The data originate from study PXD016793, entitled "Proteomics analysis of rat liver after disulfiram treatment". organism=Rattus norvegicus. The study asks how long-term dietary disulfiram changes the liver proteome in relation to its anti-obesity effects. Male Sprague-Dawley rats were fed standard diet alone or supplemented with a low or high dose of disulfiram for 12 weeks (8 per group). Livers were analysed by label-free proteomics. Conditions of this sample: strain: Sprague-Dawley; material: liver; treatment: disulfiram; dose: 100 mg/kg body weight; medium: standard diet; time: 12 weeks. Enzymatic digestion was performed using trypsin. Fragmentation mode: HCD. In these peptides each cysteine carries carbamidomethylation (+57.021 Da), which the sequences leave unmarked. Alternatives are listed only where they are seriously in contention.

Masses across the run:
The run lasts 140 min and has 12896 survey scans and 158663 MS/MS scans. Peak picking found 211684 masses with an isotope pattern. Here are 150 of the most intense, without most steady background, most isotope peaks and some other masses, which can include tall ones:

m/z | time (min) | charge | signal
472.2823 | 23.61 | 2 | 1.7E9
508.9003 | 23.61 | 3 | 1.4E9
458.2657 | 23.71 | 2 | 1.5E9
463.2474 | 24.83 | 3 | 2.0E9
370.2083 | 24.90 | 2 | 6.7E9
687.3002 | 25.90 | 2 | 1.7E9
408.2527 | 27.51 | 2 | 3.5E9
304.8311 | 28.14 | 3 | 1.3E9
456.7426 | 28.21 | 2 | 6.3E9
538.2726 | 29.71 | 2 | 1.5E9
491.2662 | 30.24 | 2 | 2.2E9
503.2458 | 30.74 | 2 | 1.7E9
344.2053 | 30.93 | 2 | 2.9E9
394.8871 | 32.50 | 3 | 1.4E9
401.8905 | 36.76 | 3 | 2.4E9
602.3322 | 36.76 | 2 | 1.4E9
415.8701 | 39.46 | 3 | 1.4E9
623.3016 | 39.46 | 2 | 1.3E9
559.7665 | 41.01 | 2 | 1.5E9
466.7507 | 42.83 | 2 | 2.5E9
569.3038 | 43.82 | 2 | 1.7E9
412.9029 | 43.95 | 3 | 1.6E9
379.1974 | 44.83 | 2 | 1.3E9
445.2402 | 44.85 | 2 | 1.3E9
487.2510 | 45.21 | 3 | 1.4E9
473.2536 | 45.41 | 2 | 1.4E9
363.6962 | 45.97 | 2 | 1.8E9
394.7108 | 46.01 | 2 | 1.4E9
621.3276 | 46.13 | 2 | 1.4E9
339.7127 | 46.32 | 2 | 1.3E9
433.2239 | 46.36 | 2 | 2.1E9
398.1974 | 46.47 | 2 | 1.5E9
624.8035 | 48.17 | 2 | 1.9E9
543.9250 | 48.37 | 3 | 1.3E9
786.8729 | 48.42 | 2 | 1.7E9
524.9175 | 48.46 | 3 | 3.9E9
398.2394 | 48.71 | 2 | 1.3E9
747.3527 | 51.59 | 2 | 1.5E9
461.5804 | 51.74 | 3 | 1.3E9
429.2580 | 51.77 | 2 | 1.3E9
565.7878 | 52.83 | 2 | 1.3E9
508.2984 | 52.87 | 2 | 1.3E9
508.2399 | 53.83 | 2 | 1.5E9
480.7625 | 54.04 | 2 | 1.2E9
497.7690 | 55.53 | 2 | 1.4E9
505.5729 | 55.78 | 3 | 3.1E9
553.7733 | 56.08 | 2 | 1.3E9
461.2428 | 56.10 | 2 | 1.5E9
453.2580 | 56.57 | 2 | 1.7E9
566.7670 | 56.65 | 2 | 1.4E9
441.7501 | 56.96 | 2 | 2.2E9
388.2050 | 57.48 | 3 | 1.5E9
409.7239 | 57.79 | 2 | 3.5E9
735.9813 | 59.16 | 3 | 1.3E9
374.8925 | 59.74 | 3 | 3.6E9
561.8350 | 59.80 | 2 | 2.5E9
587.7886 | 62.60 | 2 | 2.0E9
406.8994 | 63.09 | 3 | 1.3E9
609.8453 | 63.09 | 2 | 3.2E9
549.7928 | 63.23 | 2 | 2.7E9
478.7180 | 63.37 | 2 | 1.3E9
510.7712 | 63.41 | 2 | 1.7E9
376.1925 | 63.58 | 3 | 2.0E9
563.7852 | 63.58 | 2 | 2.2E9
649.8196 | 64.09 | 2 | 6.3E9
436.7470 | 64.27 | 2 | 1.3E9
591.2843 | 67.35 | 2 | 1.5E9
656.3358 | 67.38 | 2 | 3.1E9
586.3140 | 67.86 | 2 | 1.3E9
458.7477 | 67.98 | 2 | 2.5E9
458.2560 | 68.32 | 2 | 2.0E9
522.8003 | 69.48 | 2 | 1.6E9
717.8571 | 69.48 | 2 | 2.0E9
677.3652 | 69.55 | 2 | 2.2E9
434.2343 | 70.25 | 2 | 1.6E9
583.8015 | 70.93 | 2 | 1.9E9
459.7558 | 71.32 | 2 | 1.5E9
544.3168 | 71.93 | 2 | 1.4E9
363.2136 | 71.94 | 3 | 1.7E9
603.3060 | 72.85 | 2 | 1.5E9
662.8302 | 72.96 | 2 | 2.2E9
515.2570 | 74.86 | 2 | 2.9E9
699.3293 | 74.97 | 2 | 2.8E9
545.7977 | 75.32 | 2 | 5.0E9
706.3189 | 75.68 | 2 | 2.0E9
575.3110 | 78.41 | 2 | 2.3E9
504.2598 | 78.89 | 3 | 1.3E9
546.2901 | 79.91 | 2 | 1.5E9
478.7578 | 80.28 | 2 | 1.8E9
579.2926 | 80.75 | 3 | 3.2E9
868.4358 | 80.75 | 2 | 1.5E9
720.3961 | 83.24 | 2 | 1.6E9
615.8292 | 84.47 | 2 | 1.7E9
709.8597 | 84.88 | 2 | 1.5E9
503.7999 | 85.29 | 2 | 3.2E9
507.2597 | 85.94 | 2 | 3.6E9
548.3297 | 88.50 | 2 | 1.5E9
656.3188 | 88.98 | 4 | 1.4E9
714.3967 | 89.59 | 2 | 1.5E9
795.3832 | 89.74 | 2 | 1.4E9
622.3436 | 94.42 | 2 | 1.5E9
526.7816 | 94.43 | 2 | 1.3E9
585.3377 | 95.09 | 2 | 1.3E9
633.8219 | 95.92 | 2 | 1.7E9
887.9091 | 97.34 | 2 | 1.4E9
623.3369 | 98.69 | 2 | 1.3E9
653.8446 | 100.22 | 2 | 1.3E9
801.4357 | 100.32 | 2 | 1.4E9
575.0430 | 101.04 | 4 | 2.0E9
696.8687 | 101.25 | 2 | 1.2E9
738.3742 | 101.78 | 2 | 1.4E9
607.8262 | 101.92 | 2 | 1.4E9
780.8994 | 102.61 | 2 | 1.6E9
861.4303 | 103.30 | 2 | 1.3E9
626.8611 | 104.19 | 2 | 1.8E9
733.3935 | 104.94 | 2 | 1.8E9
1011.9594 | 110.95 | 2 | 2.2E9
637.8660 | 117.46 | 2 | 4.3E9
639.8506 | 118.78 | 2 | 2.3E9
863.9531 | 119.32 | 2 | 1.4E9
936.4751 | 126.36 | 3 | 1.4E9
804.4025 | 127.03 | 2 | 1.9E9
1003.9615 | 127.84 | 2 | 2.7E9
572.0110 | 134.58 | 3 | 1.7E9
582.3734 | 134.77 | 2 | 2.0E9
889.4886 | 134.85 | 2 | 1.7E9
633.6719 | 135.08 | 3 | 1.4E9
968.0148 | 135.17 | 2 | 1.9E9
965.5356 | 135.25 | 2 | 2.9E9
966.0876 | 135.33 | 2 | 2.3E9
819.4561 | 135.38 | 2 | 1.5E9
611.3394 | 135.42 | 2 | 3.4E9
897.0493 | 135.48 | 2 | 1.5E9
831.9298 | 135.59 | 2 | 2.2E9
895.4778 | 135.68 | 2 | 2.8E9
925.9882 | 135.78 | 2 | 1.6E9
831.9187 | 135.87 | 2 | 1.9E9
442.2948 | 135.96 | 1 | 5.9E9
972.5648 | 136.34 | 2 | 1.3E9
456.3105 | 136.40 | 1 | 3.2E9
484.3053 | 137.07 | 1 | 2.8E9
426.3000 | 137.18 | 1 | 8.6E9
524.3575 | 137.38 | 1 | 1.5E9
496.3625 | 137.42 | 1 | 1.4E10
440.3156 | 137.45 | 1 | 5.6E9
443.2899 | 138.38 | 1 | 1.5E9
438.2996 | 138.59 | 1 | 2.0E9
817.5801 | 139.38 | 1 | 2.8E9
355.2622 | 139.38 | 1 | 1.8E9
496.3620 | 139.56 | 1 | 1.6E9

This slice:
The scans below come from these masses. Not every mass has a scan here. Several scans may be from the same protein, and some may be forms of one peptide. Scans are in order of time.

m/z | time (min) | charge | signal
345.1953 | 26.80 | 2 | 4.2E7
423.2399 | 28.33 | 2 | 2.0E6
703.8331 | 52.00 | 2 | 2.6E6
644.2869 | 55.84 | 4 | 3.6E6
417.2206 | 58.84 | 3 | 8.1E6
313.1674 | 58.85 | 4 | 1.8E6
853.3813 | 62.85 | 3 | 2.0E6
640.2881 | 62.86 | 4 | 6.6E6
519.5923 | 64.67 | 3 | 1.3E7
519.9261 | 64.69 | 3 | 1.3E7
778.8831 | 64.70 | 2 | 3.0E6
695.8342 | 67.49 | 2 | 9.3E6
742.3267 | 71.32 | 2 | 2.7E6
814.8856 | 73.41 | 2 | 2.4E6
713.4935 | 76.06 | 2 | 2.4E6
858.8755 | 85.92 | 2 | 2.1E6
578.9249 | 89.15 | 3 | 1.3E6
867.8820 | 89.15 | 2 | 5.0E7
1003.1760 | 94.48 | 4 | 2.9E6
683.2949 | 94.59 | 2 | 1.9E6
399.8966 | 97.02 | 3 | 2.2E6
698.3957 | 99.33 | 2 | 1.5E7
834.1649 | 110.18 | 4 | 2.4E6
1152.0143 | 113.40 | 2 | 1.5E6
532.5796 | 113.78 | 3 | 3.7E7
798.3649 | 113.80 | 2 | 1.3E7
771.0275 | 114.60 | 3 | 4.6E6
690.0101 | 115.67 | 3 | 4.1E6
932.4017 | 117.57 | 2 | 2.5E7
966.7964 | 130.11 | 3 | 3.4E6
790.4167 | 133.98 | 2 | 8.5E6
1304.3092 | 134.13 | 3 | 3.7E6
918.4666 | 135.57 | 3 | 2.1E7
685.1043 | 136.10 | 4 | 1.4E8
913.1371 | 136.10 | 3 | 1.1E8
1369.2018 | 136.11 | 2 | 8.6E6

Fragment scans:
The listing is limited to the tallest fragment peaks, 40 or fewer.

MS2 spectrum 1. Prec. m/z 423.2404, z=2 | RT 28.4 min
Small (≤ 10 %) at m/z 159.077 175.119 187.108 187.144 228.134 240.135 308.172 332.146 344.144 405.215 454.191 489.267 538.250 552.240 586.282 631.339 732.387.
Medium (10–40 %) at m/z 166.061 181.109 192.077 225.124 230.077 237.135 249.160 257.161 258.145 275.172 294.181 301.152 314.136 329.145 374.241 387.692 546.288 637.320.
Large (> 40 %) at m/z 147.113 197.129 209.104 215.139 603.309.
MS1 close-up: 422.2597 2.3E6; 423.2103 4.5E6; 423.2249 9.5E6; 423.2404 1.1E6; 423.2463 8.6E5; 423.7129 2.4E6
Peak identities:
y(1) +K 147.113
y(2) +Q 275.172
y(5) +VEQ 631.339
y(6) +T 732.387
b(2) +IT 215.139
y(2)-H2O 257.161
y(2)-NH3 258.145
b(2)-H2O 197.129
a(2) 187.144
Best hit: ITVEQQK (85%)

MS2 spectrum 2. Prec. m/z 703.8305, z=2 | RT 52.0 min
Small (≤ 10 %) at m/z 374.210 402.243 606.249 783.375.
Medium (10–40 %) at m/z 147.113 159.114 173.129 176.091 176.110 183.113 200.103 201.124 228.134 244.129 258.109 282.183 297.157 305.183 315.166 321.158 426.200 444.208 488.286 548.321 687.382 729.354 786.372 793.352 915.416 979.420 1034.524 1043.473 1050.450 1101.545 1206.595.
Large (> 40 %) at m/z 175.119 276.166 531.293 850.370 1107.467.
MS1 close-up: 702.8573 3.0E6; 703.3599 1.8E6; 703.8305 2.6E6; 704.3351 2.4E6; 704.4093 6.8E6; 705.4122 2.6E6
Peak identities:
y(1) +R 175.119
y(2) +T 276.166
y(7) 793.352
y(8) +G 850.370
y(9) +E 979.420
y(10) +A 1050.450
y(11) +G 1107.467
b(2) +IS 201.124
y(7)-CH4SO 729.354
y(8)-CH4SO 786.372
y(9)-CH4SO 915.416
y(11)-CH4SO 1043.473
b(2)-H2O 183.113
b(3)-H2O 282.183
a(2) 173.129
internal VGA 228.134
internal SVG 244.129
internal GAE 258.109
internal SVGA 315.166
Best hit: ISVGAEGPSM[Oxidation]ADTR (99%)

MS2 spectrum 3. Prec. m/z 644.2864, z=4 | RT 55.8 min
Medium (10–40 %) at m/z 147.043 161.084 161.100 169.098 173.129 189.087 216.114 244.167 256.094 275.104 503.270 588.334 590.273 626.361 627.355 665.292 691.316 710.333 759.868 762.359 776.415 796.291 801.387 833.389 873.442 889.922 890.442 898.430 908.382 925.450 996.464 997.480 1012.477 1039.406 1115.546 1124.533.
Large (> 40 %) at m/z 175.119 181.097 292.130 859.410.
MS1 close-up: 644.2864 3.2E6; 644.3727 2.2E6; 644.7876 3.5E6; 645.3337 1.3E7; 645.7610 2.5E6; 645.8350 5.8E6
Peak identities:
y(1) +R 175.119
y(5) 590.273
y(6) +T 691.316
y(7) +A 762.359
y(8) +P 859.410
y(9) +H 996.464
y(10) +Q 1124.533
y(13) 2+ +SAH 710.333
y(14) 2+ +V 759.868
y(15) 2+ +M[Oxidation] 833.389
y(16) 2+ +L 889.922
y(17) 2+ +A 925.450
b(2) +YQ 292.130
b(7) 796.291
y(15)-CH4SO 2+ 801.387
b(2)-NH3 275.104
b(9)-NH3 1039.406
internal PA 169.098
Best hit: YQGTDCALM[Oxidation]VSAHQHPATACSPR (99%)

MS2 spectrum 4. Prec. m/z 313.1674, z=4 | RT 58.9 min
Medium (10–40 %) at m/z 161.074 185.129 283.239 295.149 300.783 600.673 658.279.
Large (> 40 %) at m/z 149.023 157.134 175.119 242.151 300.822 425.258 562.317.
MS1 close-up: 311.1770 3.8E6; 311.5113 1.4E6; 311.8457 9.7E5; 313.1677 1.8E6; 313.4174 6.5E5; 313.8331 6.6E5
Peak identities:
y(1) +R 175.119
y(3) +IH 425.258
y(4) +H 562.317
b(2) +AL 185.129
b(3) +G 242.151
y(2)-NH3 295.149
a(2) 157.134
Best hit: ALGMDTVHIHR (99%)

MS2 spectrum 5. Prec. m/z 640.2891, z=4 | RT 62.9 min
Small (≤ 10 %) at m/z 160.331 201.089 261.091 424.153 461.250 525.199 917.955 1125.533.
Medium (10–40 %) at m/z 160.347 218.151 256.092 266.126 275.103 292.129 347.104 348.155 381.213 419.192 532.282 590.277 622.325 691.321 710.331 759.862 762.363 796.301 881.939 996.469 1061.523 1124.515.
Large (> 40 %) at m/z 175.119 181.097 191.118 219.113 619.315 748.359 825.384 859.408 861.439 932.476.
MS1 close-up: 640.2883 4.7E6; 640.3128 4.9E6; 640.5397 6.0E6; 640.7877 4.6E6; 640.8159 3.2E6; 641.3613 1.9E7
Compared with scan 3, this peptide measures about 15.99 Da lighter. Recurring here: scan 3's y(5), y(6), y(7), y(8), y(9), y(10), y(13) 2+ and y(14) 2+. Moved by the same mass, divided by the ion's charge: that scan's y(15) 2+ to 825.384, y(16) 2+ to 881.939.
Peak identities:
y(1) +R 175.119
y(5) 590.277
y(6) +T 691.321
y(7) +A 762.363
y(8) +P 859.408
y(9) +H 996.469
y(10) +Q 1124.515
y(13) 2+ +SAH 710.331
y(14) 2+ +V 759.862
y(15) 2+ +M 825.384
y(16) 2+ +L 881.939
b(2) +YQ 292.129
b(7) 796.301
b(2)-NH3 275.103
internal DCA 347.104
Best hit: YQGTDCALMVSAHQHPATACSPR (99%)
Another precursor seems to contribute: AFEAIESAQSAR [z=2] - b(2) 219.113, b(3) 348.155, b(4) 419.192, y(4) 461.250, y(5) 532.282, y(6) 619.315, y(7) 748.359, y(8) 861.439, y(9) 932.476, y(10) 1061.523

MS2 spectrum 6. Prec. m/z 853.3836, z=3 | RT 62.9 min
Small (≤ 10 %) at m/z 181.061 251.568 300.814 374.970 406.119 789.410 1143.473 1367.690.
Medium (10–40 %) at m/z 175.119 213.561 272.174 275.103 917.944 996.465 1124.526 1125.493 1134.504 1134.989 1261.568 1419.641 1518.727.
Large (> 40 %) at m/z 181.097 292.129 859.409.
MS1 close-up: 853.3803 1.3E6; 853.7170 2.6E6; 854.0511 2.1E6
The same neutral mass as scan 5, at another charge and at about the same time. Recurring here: scan 5's b(2), y(1), y(8), y(9) and y(10).
Peak identities:
y(1) +R 175.119
y(2) +P 272.174
y(8) 859.409
y(9) +H 996.465
y(10) +Q 1124.526
y(11) +H 1261.568
y(13) +SA 1419.641
y(14) +V 1518.727
b(2) +YQ 292.129
y(21)-NH3 2+ 1125.493
b(2)-NH3 275.103
b(21)-H2O 2+ 1134.989
Best hit: YQGTDCALMVSAHQHPATACSPR (90%)

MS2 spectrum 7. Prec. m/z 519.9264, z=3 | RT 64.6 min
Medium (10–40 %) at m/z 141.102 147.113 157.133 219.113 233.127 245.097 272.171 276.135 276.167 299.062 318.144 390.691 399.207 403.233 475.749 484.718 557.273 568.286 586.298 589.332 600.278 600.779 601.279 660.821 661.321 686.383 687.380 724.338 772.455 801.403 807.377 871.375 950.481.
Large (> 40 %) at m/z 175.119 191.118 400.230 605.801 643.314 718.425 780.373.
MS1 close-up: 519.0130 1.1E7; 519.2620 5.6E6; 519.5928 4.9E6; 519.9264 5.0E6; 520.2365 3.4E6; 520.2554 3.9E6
Peak identities:
y(1) +R 175.119
y(4) +PGA 400.230
y(6) +GE 586.298
y(7) +G 643.314
y(8) +H 780.373
y(8) 2+ 390.691
y(10) +GL 950.481
y(10) 2+ 475.749
y(11) 2+ +Y 557.273
y(12) 2+ +P 605.801
b(2) +AF 219.113
y(6)-H2O 568.286
y(13)-H2O 2+ 660.821
y(13)-NH3 2+ 661.321
a(2) 191.118
internal FQ 276.135
internal PYG 318.144
Best hit: AFQPYGLHGGEPGAR via the M+1 peak (99%)

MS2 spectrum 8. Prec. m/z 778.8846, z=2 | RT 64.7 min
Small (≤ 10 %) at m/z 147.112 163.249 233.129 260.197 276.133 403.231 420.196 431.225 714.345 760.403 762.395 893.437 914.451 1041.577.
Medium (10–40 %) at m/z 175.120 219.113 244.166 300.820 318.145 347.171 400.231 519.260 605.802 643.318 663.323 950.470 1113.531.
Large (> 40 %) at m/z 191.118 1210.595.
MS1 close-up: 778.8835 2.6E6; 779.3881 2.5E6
Peak identities:
y(1) +R 175.120
y(4) +PGA 400.231
y(7) +GGE 643.318
y(10) +GLH 950.470
y(11) +Y 1113.531
y(12) +P 1210.595
y(12) 2+ 605.802
b(2) +AF 219.113
b(3) +Q 347.171
b(8) 914.451
a(2) 191.118
internal FQ 276.133
internal PYG 318.145
Best hit: AFQPYGLHGGEPGAR (99%)

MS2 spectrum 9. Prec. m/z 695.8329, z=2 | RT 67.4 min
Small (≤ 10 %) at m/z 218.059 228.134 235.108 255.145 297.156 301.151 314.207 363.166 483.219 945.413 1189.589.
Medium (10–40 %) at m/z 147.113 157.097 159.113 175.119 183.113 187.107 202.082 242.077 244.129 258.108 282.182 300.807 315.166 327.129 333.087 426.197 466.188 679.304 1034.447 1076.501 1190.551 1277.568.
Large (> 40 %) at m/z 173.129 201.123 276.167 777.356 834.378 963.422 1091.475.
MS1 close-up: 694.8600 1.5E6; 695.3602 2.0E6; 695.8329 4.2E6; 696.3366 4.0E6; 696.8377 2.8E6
Relative to scan 2, the neutral mass is about 16.00 Da lighter. Shared peaks include scan 2's b(2), y(1) and y(2). Shifted by that mass: that scan's y(7) to 777.356, y(8) to 834.378, y(9) to 963.422, y(11) to 1091.475.
Peak identities:
y(1) +R 175.119
y(2) +T 276.167
y(7) 777.356
y(8) +G 834.378
y(9) +E 963.422
y(11) +GA 1091.475
y(12) +V 1190.551
b(2) +IS 201.123
y(9)-H2O 945.413
b(2)-H2O 183.113
b(3)-H2O 282.182
a(2) 173.129
internal VG 157.097
internal SV-CO 159.113
internal SV 187.107
internal VGA 228.134
internal SVG 244.129
internal GAE 258.108
internal SVGA 315.166
Best hit: ISVGAEGPSMADTR (99%)

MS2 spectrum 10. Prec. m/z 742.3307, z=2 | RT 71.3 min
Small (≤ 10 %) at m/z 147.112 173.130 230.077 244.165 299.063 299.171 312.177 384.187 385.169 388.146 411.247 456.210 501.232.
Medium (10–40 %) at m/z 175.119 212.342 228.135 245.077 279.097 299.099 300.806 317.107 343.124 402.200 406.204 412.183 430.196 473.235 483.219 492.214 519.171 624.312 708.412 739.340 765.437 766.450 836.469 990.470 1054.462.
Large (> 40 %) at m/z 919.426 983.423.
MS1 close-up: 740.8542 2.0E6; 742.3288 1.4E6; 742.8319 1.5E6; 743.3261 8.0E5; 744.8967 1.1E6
Peak identities:
y(1) +R 175.119
y(4) +SGS 406.204
y(6) +AF 624.312
y(7) +D 739.340
y(9) +PM[Oxidation] 983.423
y(9) 2+ 492.214
y(10) +A 1054.462
b(4) 317.107
b(5) +L 430.196
b(6) +A 501.232
y(9)-CH4SO 919.426
y(10)-CH4SO 990.470
b(4)-H2O 299.099
b(5)-H2O 412.183
b(6)-H2O 483.219
a(5) 402.200
a(6) 473.235
internal GGL 228.135
internal DGG 230.077
internal GGLA 299.171
Best hit: SDGGLAPM[Oxidation]DAFSGSR (99%)

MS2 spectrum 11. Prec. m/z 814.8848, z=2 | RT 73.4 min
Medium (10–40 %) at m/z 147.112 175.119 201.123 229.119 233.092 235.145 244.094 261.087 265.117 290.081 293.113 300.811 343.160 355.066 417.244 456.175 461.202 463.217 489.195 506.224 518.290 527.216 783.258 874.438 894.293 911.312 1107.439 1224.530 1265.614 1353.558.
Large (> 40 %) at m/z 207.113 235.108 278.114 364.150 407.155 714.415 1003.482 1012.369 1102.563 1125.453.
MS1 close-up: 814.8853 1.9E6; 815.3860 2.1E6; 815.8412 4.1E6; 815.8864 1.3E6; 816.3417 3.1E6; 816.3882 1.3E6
Peak identities:
y(1) +K 147.112
y(5) 417.244
y(6) +T 518.290
y(8) +PV 714.415
y(9) +C 874.438
y(10) +E 1003.482
y(11) +V 1102.563
y(12) +Y 1265.614
b(2) +AY 235.108
b(3) +E 364.150
b(4) +Y 527.216
y(2)-NH3 201.123
a(2) 207.113
internal VE 229.119
internal YE-CO 265.117
internal EC 290.081
internal YE 293.113
internal YEY 456.175
Best hit: AYEYVECPVTGAAAK (99%)

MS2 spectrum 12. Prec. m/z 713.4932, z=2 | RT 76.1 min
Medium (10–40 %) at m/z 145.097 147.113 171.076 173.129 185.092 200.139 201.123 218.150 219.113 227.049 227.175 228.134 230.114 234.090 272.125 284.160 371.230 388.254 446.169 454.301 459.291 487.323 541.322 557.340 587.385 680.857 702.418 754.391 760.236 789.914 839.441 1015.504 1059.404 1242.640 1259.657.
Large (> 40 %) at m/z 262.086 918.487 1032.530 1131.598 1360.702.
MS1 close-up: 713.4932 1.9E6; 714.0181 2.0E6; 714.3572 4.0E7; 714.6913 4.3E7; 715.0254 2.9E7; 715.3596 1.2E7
Peak identities: nothing assigned
Best hit: no reliable match

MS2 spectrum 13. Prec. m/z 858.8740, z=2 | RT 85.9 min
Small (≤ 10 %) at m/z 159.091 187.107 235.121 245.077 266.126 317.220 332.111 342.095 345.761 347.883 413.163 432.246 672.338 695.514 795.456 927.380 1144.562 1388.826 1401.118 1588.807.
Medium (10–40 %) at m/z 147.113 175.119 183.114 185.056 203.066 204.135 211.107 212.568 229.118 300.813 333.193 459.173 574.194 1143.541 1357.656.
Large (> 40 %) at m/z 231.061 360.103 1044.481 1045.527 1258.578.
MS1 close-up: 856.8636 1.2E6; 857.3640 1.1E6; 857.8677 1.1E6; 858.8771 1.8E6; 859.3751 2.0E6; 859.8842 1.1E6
Peak identities:
y(1) +K 147.113
y(2) +G 204.135
y(3) +L 317.220
y(4) +D 432.246
y(10) 1044.481
y(11) +V 1143.541
y(12) +D 1258.578
y(13) +V 1357.656
b(2) +DD 231.061
b(3) +E 360.103
b(4) +V 459.173
b(5) +D 574.194
y(2)-NH3 187.107
b(3)-H2O 342.095
a(2) 203.066
a(3) 332.111
internal EV-H2O 211.107
internal EV 229.118
internal DE 245.077
Best hit: DDEVDVD[Dehydrated]GTVEEDLGK (40%); alternatively DDEVDVDGT[Dehydrated]VEEDLGK (20%); alternatively DDEVDVDGTVE[Dehydrated]EDLGK (10%); alternatively DDEVDVDGTVEE[Dehydrated]DLGK (10%)
These differ only in where the modification sits.

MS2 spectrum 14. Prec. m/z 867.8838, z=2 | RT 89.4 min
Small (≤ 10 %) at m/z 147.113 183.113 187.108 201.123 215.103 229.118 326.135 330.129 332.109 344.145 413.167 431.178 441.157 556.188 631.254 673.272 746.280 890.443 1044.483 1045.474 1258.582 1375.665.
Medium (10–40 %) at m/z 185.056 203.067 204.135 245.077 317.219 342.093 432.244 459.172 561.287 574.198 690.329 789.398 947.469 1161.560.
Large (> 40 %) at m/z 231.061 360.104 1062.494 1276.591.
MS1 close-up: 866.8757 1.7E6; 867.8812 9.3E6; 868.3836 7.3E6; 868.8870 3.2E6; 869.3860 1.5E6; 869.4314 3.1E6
Peak identities:
y(1) +K 147.113
y(2) +G 204.135
y(3) +L 317.219
y(4) +D 432.244
y(5) +E 561.287
y(6) +E 690.329
y(7) +V 789.398
y(8) +T 890.443
y(9) +G 947.469
y(10) +D 1062.494
y(11) +V 1161.560
y(12) +D 1276.591
y(13) +V 1375.665
b(2) +DD 231.061
b(3) +E 360.104
b(4) +V 459.172
b(5) +D 574.198
b(6) +V 673.272
y(2)-NH3 187.108
y(10)-H2O 1044.483
y(10)-NH3 1045.474
y(12)-H2O 1258.582
b(3)-H2O 342.093
b(4)-H2O 441.157
b(5)-H2O 556.188
a(2) 203.067
a(3) 332.109
a(4) 431.178
internal TV-H2O 183.113
internal TV 201.123
internal VD 215.103
internal EV 229.118
internal DE 245.077
internal DEV-H2O 326.135
internal DVD 330.129
internal DEV 344.145
Best hit: DDEVDVDGTVEEDLGK (99%)

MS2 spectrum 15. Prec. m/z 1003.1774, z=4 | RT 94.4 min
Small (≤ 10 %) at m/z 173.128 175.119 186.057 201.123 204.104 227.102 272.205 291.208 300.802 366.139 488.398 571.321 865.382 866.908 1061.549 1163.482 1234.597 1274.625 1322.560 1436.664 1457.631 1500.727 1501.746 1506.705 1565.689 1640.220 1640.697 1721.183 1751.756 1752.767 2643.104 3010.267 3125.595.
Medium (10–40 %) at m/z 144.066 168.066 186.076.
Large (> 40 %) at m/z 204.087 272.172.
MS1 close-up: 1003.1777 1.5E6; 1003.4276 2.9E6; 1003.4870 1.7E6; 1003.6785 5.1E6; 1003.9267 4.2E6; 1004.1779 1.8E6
Peak identities:
y(1) +R 175.119
y(2) +P 272.172
y(5) +IAD 571.321
y(11) 1234.597
y(13) +SD 1436.664
y(14) +E 1565.689
oxonium HexNAc fragment 144.066
oxonium HexNAc-2H2O 168.066
oxonium HexNAc-H2O 186.076
oxonium HexNAc 204.087
oxonium HexHexNAc 366.139
Y1 2+ 1457.631
Y3 2+ 1640.220
Best hit: HNN[Glycan:HexNAc4Hex3]DTQHIWESDSNEFSVIADPR (90%)

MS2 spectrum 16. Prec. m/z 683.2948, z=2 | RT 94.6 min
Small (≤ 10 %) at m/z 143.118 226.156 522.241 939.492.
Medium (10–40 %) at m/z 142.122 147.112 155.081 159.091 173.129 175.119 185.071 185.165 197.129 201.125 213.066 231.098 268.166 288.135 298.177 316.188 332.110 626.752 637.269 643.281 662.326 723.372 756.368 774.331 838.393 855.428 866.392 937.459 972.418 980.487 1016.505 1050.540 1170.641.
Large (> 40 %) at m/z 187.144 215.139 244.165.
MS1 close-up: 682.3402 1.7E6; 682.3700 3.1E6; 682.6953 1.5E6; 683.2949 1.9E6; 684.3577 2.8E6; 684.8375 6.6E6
Peak identities:
y(1) +K 147.112
y(2) +P 244.165
y(4) +MM[Oxidation] 522.241
y(5) +D 637.269
y(6) +H 774.331
y(10) 2+ 626.752
b(2) +IT 215.139
y(2)-H2O 226.156
y(8)-CH4SO 972.418
b(2)-H2O 197.129
a(2) 187.144
internal TDD 332.110
Best hit: ITDDFHDMM[Oxidation]PK (55%); alternatively ITDDFHDM[Oxidation]MPK (45%)
These differ only in where the modification sits.

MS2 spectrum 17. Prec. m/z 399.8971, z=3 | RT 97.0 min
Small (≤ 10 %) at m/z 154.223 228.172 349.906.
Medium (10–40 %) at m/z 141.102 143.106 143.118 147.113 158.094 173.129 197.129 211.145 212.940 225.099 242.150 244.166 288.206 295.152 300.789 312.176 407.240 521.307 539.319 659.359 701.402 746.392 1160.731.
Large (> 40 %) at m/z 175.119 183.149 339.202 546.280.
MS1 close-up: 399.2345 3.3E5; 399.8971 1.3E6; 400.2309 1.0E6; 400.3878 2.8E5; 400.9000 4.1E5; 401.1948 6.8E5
Peak identities:
y(1) +R 175.119
y(2) +H 312.176
y(4) +FS 546.280
y(5) +I 659.359
y(6) +S 746.392
b(2) +PI 211.145
b(3) +Q 339.202
b(5) +LS 539.319
y(1)-NH3 158.094
y(2)-NH3 295.152
b(5)-H2O 521.307
a(2) 183.149
internal SH 225.099
internal IQ 242.150
Best hit: PIQLSIFSHR (99%)

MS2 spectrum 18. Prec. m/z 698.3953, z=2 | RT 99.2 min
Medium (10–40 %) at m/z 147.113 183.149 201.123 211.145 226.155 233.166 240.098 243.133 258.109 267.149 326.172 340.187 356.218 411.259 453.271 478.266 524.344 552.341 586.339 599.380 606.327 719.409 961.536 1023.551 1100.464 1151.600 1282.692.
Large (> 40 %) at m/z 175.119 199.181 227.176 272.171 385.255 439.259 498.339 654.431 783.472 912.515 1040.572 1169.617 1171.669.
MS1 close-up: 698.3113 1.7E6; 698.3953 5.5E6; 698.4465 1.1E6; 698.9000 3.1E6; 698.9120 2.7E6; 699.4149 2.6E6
Peak identities:
y(1) +R 175.119
y(2) +P 272.171
y(3) +L 385.255
y(4) +L 498.339
y(6) +GV 654.431
y(7) +E 783.472
y(8) +E 912.515
y(9) +Q 1040.572
y(10) +E 1169.617
y(11) +L 1282.692
b(2) +IL 227.176
b(3) +E 356.218
y(9)-NH3 1023.551
y(10)-H2O 1151.600
a(2) 199.181
internal LP-CO 183.149
internal LP 211.145
internal EQ-H2O 240.098
internal LE 243.133
internal EQ 258.109
Best hit: ILEQEEGVLLPR (99%)

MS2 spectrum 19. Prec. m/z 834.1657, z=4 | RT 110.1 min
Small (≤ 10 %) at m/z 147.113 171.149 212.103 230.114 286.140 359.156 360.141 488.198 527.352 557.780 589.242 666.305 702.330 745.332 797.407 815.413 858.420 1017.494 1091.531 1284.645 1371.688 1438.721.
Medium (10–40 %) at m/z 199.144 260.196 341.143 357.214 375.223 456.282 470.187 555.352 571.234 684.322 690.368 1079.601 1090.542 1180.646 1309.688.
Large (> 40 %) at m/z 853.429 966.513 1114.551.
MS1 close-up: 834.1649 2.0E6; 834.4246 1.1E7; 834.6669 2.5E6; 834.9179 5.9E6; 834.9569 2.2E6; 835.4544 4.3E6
Peak identities:
y(1) +K 147.113
b(7) 3+ 230.114
b(8) +G 745.332
b(9) +I 858.420
Best hit: GHHADIGGITPGSM[Oxidation]PPHSTTLQQEGAVFLSFK (45%); alternatively LLSSLTGSWDFVHEGNSYFINLCQRVYK (15%)
More than one sequence is compatible with the scan.
Another precursor seems to contribute: AGTEETILYSDIDLK [z=2] - y(2) 260.196, b(4) 359.156, y(3) 375.223, b(5) 488.198, b(6) 589.242, y(6) 690.368, b(7) 702.330, b(8) 815.413, y(7) 853.429, y(8) 966.513, y(9) 1079.601, y(10) 1180.646, y(11) 1309.688

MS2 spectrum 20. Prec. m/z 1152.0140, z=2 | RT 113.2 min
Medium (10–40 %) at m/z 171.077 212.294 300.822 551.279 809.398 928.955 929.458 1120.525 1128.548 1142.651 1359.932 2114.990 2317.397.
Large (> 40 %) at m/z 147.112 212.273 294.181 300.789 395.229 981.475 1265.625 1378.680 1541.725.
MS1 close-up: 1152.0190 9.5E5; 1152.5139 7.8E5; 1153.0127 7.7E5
Peak identities:
y(1) +K 147.112
y(2) +F 294.181
y(3) +T 395.229
y(7) 809.398
y(9) +TA 981.475
y(10) +F 1128.548
y(11) +H 1265.625
y(12) +I 1378.680
y(16) 2+ 928.955
y(16) 2+ isotope 929.458
Best hit: ESDDPM[Oxidation]AYIHFTAEGEVTFK (90%)

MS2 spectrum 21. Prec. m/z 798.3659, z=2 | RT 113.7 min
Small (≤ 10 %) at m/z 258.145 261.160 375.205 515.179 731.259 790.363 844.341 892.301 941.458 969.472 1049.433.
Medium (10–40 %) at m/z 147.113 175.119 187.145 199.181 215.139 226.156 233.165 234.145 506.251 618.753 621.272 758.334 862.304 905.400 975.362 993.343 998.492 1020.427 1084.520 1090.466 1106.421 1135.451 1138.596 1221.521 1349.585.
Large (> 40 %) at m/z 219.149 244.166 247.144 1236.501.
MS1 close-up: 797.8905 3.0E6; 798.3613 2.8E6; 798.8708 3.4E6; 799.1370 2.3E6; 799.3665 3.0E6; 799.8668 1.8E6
Peak identities:
y(1) +K 147.113
y(2) +P 244.166
y(3) +M 375.205
y(4) +M 506.251
y(5) +D 621.272
y(6) +H 758.334
y(7) +F 905.400
y(8) +D 1020.427
y(9) +D 1135.451
y(10) +T 1236.501
y(10) 2+ 618.753
y(11) +I 1349.585
b(2) +VF 247.144
b(10) 1221.521
y(2)-H2O 226.156
a(2) 219.149
internal IT-CO 187.145
internal IT 215.139
internal FI-CO 233.165
internal FI 261.160
Best hit: VFITDDFHDMMPK (99%)

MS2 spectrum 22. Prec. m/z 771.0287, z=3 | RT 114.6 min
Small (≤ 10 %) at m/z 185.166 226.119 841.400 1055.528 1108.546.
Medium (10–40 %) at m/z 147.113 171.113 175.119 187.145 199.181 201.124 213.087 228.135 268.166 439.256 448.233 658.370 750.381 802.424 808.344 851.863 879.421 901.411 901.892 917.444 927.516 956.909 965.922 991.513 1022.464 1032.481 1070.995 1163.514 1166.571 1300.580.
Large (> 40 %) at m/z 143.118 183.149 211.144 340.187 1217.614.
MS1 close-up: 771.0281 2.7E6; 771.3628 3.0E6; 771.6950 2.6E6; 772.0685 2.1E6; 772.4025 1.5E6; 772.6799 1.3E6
Peak identities:
y(1) +R 175.119
y(3) +CL 448.233
y(5) +PI 658.370
y(7) +GS 802.424
y(8) +D 917.444
y(9) +D 1032.481
y(10) +M 1163.514
y(11) +H 1300.580
y(14) 2+ +AED 808.344
y(15) 2+ +S 851.863
y(16) 2+ +V 901.411
y(17) 2+ +E 965.922
y(18) 2+ +L 1022.464
y(19) 2+ +P 1070.995
b(2) +GL 171.113
b(3) +P 268.166
y(17)-H2O 2+ 956.909
a(2) 143.118
internal LP-CO 183.149
internal LP 211.144
internal PLE 340.187
internal PLEV 439.256
Best hit: GLPLEVSAEDHMDDGSPICLR (99%)

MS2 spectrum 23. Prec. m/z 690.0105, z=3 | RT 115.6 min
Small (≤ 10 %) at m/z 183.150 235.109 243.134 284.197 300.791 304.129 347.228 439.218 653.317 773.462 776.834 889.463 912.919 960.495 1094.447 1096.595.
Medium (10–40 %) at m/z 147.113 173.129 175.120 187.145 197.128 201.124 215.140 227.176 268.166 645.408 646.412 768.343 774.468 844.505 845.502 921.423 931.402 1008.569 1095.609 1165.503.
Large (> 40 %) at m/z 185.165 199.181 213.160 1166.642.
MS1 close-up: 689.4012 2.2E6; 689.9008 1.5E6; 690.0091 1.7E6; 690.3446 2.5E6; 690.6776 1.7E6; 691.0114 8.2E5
Peak identities:
y(1) +K 147.113
y(3) +TV 347.228
y(8) 889.463
y(9) +A 960.495
y(17) 2+ 921.423
b(2) +LI 227.176
y(17)-NH3 2+ 912.919
a(2) 199.181
Best hit: LISLTDENALAGNEELTVK plus a calcium ion in place of two protons (+37.947 Da), site not determined (40%)

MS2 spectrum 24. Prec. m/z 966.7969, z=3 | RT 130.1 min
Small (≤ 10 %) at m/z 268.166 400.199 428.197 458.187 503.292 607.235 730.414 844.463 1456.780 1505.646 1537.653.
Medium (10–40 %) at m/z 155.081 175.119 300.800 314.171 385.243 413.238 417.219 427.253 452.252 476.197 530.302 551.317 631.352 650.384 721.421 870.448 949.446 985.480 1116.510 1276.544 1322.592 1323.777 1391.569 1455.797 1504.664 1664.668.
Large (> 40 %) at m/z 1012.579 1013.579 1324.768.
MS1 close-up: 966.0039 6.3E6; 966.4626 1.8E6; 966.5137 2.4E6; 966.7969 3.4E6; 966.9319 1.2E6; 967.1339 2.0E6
Peak identities:
y(1) +R 175.119
y(4) +GNA 417.219
y(5) +L 530.302
y(6) +T 631.352
y(7) +V 730.414
y(8) +N 844.463
y(12) 1322.592
b(3) +VVD 314.171
b(4) +V 413.238
y(4)-NH3 400.199
a(4) 385.243
internal VDVI 427.253
Best hit: VVDVILGAFGACSASQGCM[Oxidation]NNVTLGNAR via the M+1 peak (90%)

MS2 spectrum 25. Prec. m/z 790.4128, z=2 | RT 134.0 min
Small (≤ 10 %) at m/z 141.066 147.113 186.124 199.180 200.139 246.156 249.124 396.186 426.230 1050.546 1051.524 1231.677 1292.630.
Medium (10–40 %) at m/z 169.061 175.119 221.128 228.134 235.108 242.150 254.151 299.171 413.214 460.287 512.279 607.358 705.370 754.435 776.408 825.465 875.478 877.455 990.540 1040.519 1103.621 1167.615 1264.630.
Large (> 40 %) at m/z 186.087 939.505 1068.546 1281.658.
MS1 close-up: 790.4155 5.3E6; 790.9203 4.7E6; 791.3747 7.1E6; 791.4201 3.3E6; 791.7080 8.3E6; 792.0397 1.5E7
Peak identities:
y(1) +R 175.119
y(2) +A 246.156
y(4) +TL 460.287
y(5) +F 607.358
y(7) +AF 825.465
y(8) +N 939.505
y(9) +E 1068.546
y(10) +V 1167.615
y(11) +N 1281.658
b(2) +AN 186.087
b(3) +I 299.171
b(4) +N 413.214
b(5) +V 512.279
y(9)-H2O 1050.546
y(9)-NH3 1051.524
y(11)-NH3 1264.630
b(2)-NH3 169.061
b(4)-NH3 396.186
internal NI-CO 200.139
internal FT-CO 221.128
internal NI 228.134
internal FT 249.124
Best hit: ANINVENAFFTLAR (99%)

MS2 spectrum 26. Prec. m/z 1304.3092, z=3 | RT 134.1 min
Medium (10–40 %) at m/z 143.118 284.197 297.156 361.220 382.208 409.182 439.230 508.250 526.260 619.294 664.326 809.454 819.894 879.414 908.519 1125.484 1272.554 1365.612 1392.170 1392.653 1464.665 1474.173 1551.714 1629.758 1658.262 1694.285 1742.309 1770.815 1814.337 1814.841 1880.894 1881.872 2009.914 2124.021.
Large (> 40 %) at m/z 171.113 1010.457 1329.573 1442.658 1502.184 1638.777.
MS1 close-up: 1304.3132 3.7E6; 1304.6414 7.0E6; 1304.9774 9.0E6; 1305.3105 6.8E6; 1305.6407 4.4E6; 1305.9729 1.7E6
Peak identities:
y(3) +VSR 361.220
y(6) +STD 664.326
y(9) +GGT 879.414
y(10) +M 1010.457
y(11) +D 1125.484
y(12) +F 1272.554
y(13) +G 1329.573
y(14) +I 1442.658
y(16) +PV 1638.777
y(16) 2+ 819.894
y(19) +GGQ 1880.894
y(20) +E 2009.914
y(29) 2+ 1502.184
y(30) 2+ +V 1551.714
y(32) 2+ +GV 1629.758
y(33) 2+ +G 1658.262
y(35) 2+ +PA 1742.309
y(37) 2+ +SG 1814.337
b(2) +AV 171.113
b(3) +L 284.197
b(10) 809.454
b(11) +V 908.519
y(28)-H2O 2+ 1464.665
a(2) 143.118
internal GQPV 382.208
y(37) 2+ isotope 1814.841
Best hit: AVLSGPAGGVVGYSATTYHLEGGQPVIGFDMGGTSTDVSR (99%)

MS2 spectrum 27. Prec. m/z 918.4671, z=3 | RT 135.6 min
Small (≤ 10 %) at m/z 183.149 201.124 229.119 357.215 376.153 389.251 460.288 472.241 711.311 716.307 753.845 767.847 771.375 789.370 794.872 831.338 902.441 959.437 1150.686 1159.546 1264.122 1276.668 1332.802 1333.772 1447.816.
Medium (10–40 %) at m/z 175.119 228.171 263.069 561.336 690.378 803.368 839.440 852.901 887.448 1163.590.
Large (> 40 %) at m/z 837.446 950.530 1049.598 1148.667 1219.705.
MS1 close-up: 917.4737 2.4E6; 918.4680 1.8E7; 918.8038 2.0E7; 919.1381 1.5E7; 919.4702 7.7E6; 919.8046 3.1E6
Peak identities:
y(1) +R 175.119
y(3) +TL 389.251
y(4) +A 460.288
y(5) +T 561.336
y(6) +E 690.378
y(7) +F 837.446
y(8) +L 950.530
y(9) +V 1049.598
y(10) +V 1148.667
y(11) +A 1219.705
y(13) +DL 1447.816
b(2) +VK 228.171
b(3) +E 357.215
b(4) +D 472.241
b(6) +ED 716.307
b(7) +D 831.338
b(8) +K 959.437
b(10) +TV 1159.546
b(12) 2+ +M[Oxidation]D 711.311
b(13) 2+ +L 767.847
b(14) 2+ +A 803.368
b(15) 2+ +V 852.901
b(16) 2+ +V 902.441
internal TV 201.124
internal DL 229.119
internal M[Oxidation]D 263.069
internal M[Oxidation]DL 376.153
Best hit: VKEDEDDKTVM[Oxidation]DLAVVLFETATLR (99%)

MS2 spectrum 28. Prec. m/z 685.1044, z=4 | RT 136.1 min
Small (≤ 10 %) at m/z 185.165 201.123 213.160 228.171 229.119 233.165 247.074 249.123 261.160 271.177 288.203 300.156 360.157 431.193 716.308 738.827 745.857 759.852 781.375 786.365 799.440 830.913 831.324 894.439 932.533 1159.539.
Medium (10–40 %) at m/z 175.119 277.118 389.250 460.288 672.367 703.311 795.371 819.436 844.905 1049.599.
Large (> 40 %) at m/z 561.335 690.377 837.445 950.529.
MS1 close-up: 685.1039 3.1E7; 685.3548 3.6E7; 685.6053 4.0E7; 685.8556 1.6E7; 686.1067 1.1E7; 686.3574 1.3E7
Compared with scan 27, the neutral mass is about 15.99 Da lighter. Recurring here: scan 27's y(1), y(3), y(4), y(5), y(6), y(7), y(8) and y(9). Moved by the same mass, divided by the ion's charge: scan 27's b(12) 2+ to 703.311, b(13) 2+ to 759.852, b(14) 2+ to 795.371, b(15) 2+ to 844.905, b(16) 2+ to 894.439.
Peak identities:
y(1) +R 175.119
y(2) +L 288.203
y(3) +T 389.250
y(4) +A 460.288
y(5) +T 561.335
y(6) +E 690.377
y(7) +F 837.445
y(8) +L 950.529
y(9) +V 1049.599
b(2) +VK 228.171
b(6) 716.308
b(10) 1159.539
b(12) 2+ +MD 703.311
b(13) 2+ +L 759.852
b(14) 2+ +A 795.371
b(15) 2+ +V 844.905
b(16) 2+ +V 894.439
y(2)-NH3 271.177
y(6)-H2O 672.367
y(7)-H2O 819.436
b(14)-H2O 2+ 786.365
internal VL-CO 185.165
internal TV 201.123
internal VL 213.160
internal DL 229.119
internal LF-CO 233.165
internal MD 247.074
internal FE-CO 249.123
internal LF 261.160
internal FE 277.118
internal DLA 300.156
internal MDL 360.157
internal MDLA 431.193
Best hit: VKEDEDDKTVMDLAVVLFETATLR (99%)

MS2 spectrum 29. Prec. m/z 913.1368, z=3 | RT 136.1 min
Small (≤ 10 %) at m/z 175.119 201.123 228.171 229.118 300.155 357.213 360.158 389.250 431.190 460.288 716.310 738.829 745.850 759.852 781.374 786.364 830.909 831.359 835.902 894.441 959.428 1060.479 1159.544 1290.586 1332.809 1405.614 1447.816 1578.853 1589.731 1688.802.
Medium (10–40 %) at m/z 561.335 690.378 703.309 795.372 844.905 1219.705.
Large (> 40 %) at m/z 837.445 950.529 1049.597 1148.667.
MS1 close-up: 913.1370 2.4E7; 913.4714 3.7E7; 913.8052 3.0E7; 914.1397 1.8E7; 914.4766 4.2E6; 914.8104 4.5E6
Same neutral mass as scan 28, in a different charge state and at about the same time. Recurring here: that scan's y(1), y(3), y(4), y(5), y(6), y(7), y(8) and y(9).
Peak identities:
y(1) +R 175.119
y(3) +TL 389.250
y(4) +A 460.288
y(5) +T 561.335
y(6) +E 690.378
y(7) +F 837.445
y(8) +L 950.529
y(9) +V 1049.597
y(10) +V 1148.667
y(11) +A 1219.705
y(13) +DL 1447.816
y(14) +M 1578.853
b(2) +VK 228.171
b(3) +E 357.213
b(6) +DED 716.310
b(8) +DK 959.428
b(9) +T 1060.479
b(10) +V 1159.544
b(11) +M 1290.586
b(12) +D 1405.614
b(12) 2+ 703.309
b(13) 2+ +L 759.852
b(14) +A 1589.731
b(14) 2+ 795.372
b(15) +V 1688.802
b(15) 2+ 844.905
b(16) 2+ +V 894.441
b(14)-H2O 2+ 786.364
b(15)-H2O 2+ 835.902
internal TV 201.123
internal DL 229.118
internal DLA 300.155
internal MDL 360.158
Best hit: VKEDEDDKTVMDLAVVLFETATLR (99%)

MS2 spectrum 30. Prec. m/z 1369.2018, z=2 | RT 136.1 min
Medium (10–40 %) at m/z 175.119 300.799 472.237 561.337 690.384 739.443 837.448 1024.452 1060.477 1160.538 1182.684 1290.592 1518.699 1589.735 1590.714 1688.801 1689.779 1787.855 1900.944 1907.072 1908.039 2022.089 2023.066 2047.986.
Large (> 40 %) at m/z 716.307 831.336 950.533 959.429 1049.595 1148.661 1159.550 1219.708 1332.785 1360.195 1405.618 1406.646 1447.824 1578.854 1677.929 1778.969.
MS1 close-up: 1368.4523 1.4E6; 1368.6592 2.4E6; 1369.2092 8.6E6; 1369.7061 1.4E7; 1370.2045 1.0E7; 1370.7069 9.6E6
The same neutral mass as scan 29, at another charge and at about the same time. The peaks in common include that scan's y(6), y(7), y(8), y(9), y(10), y(11), y(13) and y(14).
Peak identities:
y(1) +R 175.119
y(5) 561.337
y(6) +E 690.384
y(7) +F 837.448
y(8) +L 950.533
y(9) +V 1049.595
y(10) +V 1148.661
y(11) +A 1219.708
y(12) +L 1332.785
y(13) +D 1447.824
y(14) +M 1578.854
y(15) +V 1677.929
y(16) +T 1778.969
y(17) +K 1907.072
y(18) +D 2022.089
b(4) 472.237
b(6) +ED 716.307
b(7) +D 831.336
b(8) +K 959.429
b(9) +T 1060.477
b(10) +V 1159.550
b(11) +M 1290.592
b(12) +D 1405.618
b(13) +L 1518.699
b(14) +A 1589.735
b(15) +V 1688.801
b(16) +V 1787.855
b(17) +L 1900.944
b(18) +F 2047.986
p-H2O 2+ 1360.195
Best hit: VKEDEDDKTVMDLAVVLFETATLR (99%)

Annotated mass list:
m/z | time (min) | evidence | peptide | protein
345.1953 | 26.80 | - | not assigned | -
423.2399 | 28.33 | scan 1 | ITVEQQK | Rab8a
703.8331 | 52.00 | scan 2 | ISVGAEGPSM[Oxidation]ADTR | Oplah
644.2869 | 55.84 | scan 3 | YQGTDCALM[Oxidation]VSAHQHPATACSPR | Oplah
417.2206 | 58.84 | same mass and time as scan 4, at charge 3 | ALGMDTVHIHR | Oplah
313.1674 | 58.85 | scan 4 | ALGMDTVHIHR | Oplah
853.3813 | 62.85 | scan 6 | YQGTDCALMVSAHQHPATACSPR | Oplah
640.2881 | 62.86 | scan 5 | YQGTDCALMVSAHQHPATACSPR | Oplah
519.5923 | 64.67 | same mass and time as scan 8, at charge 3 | AFQPYGLHGGEPGAR | Oplah
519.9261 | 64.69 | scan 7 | AFQPYGLHGGEPGAR via the M+1 peak | Oplah
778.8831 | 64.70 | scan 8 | AFQPYGLHGGEPGAR | Oplah
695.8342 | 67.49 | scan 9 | ISVGAEGPSMADTR | Oplah
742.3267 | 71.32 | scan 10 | SDGGLAPM[Oxidation]DAFSGSR | Oplah
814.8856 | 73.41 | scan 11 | AYEYVECPVTGAAAK | Hccs
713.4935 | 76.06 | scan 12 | not assigned | -
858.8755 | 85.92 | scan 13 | DDEVDVD[Dehydrated]GTVEEDLGK (site uncertain) | Hsp90b1
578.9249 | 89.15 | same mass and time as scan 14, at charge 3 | DDEVDVDGTVEEDLGK | Hsp90b1
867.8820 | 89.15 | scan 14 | DDEVDVDGTVEEDLGK | Hsp90b1
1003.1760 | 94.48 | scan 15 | HNN[Glycan:HexNAc4Hex3]DTQHIWESDSNEFSVIADPR | Hsp90b1
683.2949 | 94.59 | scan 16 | ITDDFHDMM[Oxidation]PK (site uncertain) | Hsp90b1
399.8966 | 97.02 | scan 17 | PIQLSIFSHR | Oplah
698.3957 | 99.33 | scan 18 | ILEQEEGVLLPR | Oplah
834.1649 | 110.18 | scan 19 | GHHADIGGITPGSM[Oxidation]PPHSTTLQQEGAVFLSFK (only a guess) | Oplah, if the peptide is right
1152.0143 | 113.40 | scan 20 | ESDDPM[Oxidation]AYIHFTAEGEVTFK | Hsp90b1
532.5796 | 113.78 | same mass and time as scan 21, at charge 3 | VFITDDFHDMMPK | Hsp90b1
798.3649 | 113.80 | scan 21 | VFITDDFHDMMPK | Hsp90b1
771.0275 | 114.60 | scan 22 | GLPLEVSAEDHMDDGSPICLR | Oplah
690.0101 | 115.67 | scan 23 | LISLTDENALAGNEELTVK with a calcium ion in place of two protons (+37.947 Da); the site is not settled (only a guess) | Hsp90b1, if the peptide is right
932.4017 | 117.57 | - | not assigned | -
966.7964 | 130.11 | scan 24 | VVDVILGAFGACSASQGCM[Oxidation]NNVTLGNAR via the M+1 peak | Oplah
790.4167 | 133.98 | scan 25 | ANINVENAFFTLAR | Rab8a
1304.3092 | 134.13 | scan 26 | AVLSGPAGGVVGYSATTYHLEGGQPVIGFDMGGTSTDVSR | Oplah
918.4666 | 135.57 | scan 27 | VKEDEDDKTVM[Oxidation]DLAVVLFETATLR | Hsp90b1
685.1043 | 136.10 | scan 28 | VKEDEDDKTVMDLAVVLFETATLR | Hsp90b1
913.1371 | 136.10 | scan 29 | VKEDEDDKTVMDLAVVLFETATLR | Hsp90b1
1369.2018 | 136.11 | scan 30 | VKEDEDDKTVMDLAVVLFETATLR | Hsp90b1

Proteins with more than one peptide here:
- Scans 1 and 25: 2 peptides of Ras-related protein Rab-8A (Rab8a, P35280). These scans cover residues 154-167 and 191-197 of its 207 residues.
- Scans 2, 3, 4, 5, 6, 7, 8, 9, 10, 17, 18, 22, 24 and 26: 10 peptides of 5-oxoprolinase (Oplah, P97608). These scans cover residues 54-65, 270-324, 502-512, 582-604, 719-732, 735-744, 979-999, 1086-1113 and 1200-1214 of its 1288 residues. Scan 19 may belong here too.
- Scans 13, 14, 15, 16, 20, 21, 27, 28, 29 and 30: 6 peptides of Endoplasmin (Hsp90b1, Q66HD0). These scans cover residues 22-37, 215-237, 365-384, 416-428 and 701-724 of its 804 residues. Scan 23 may belong here too.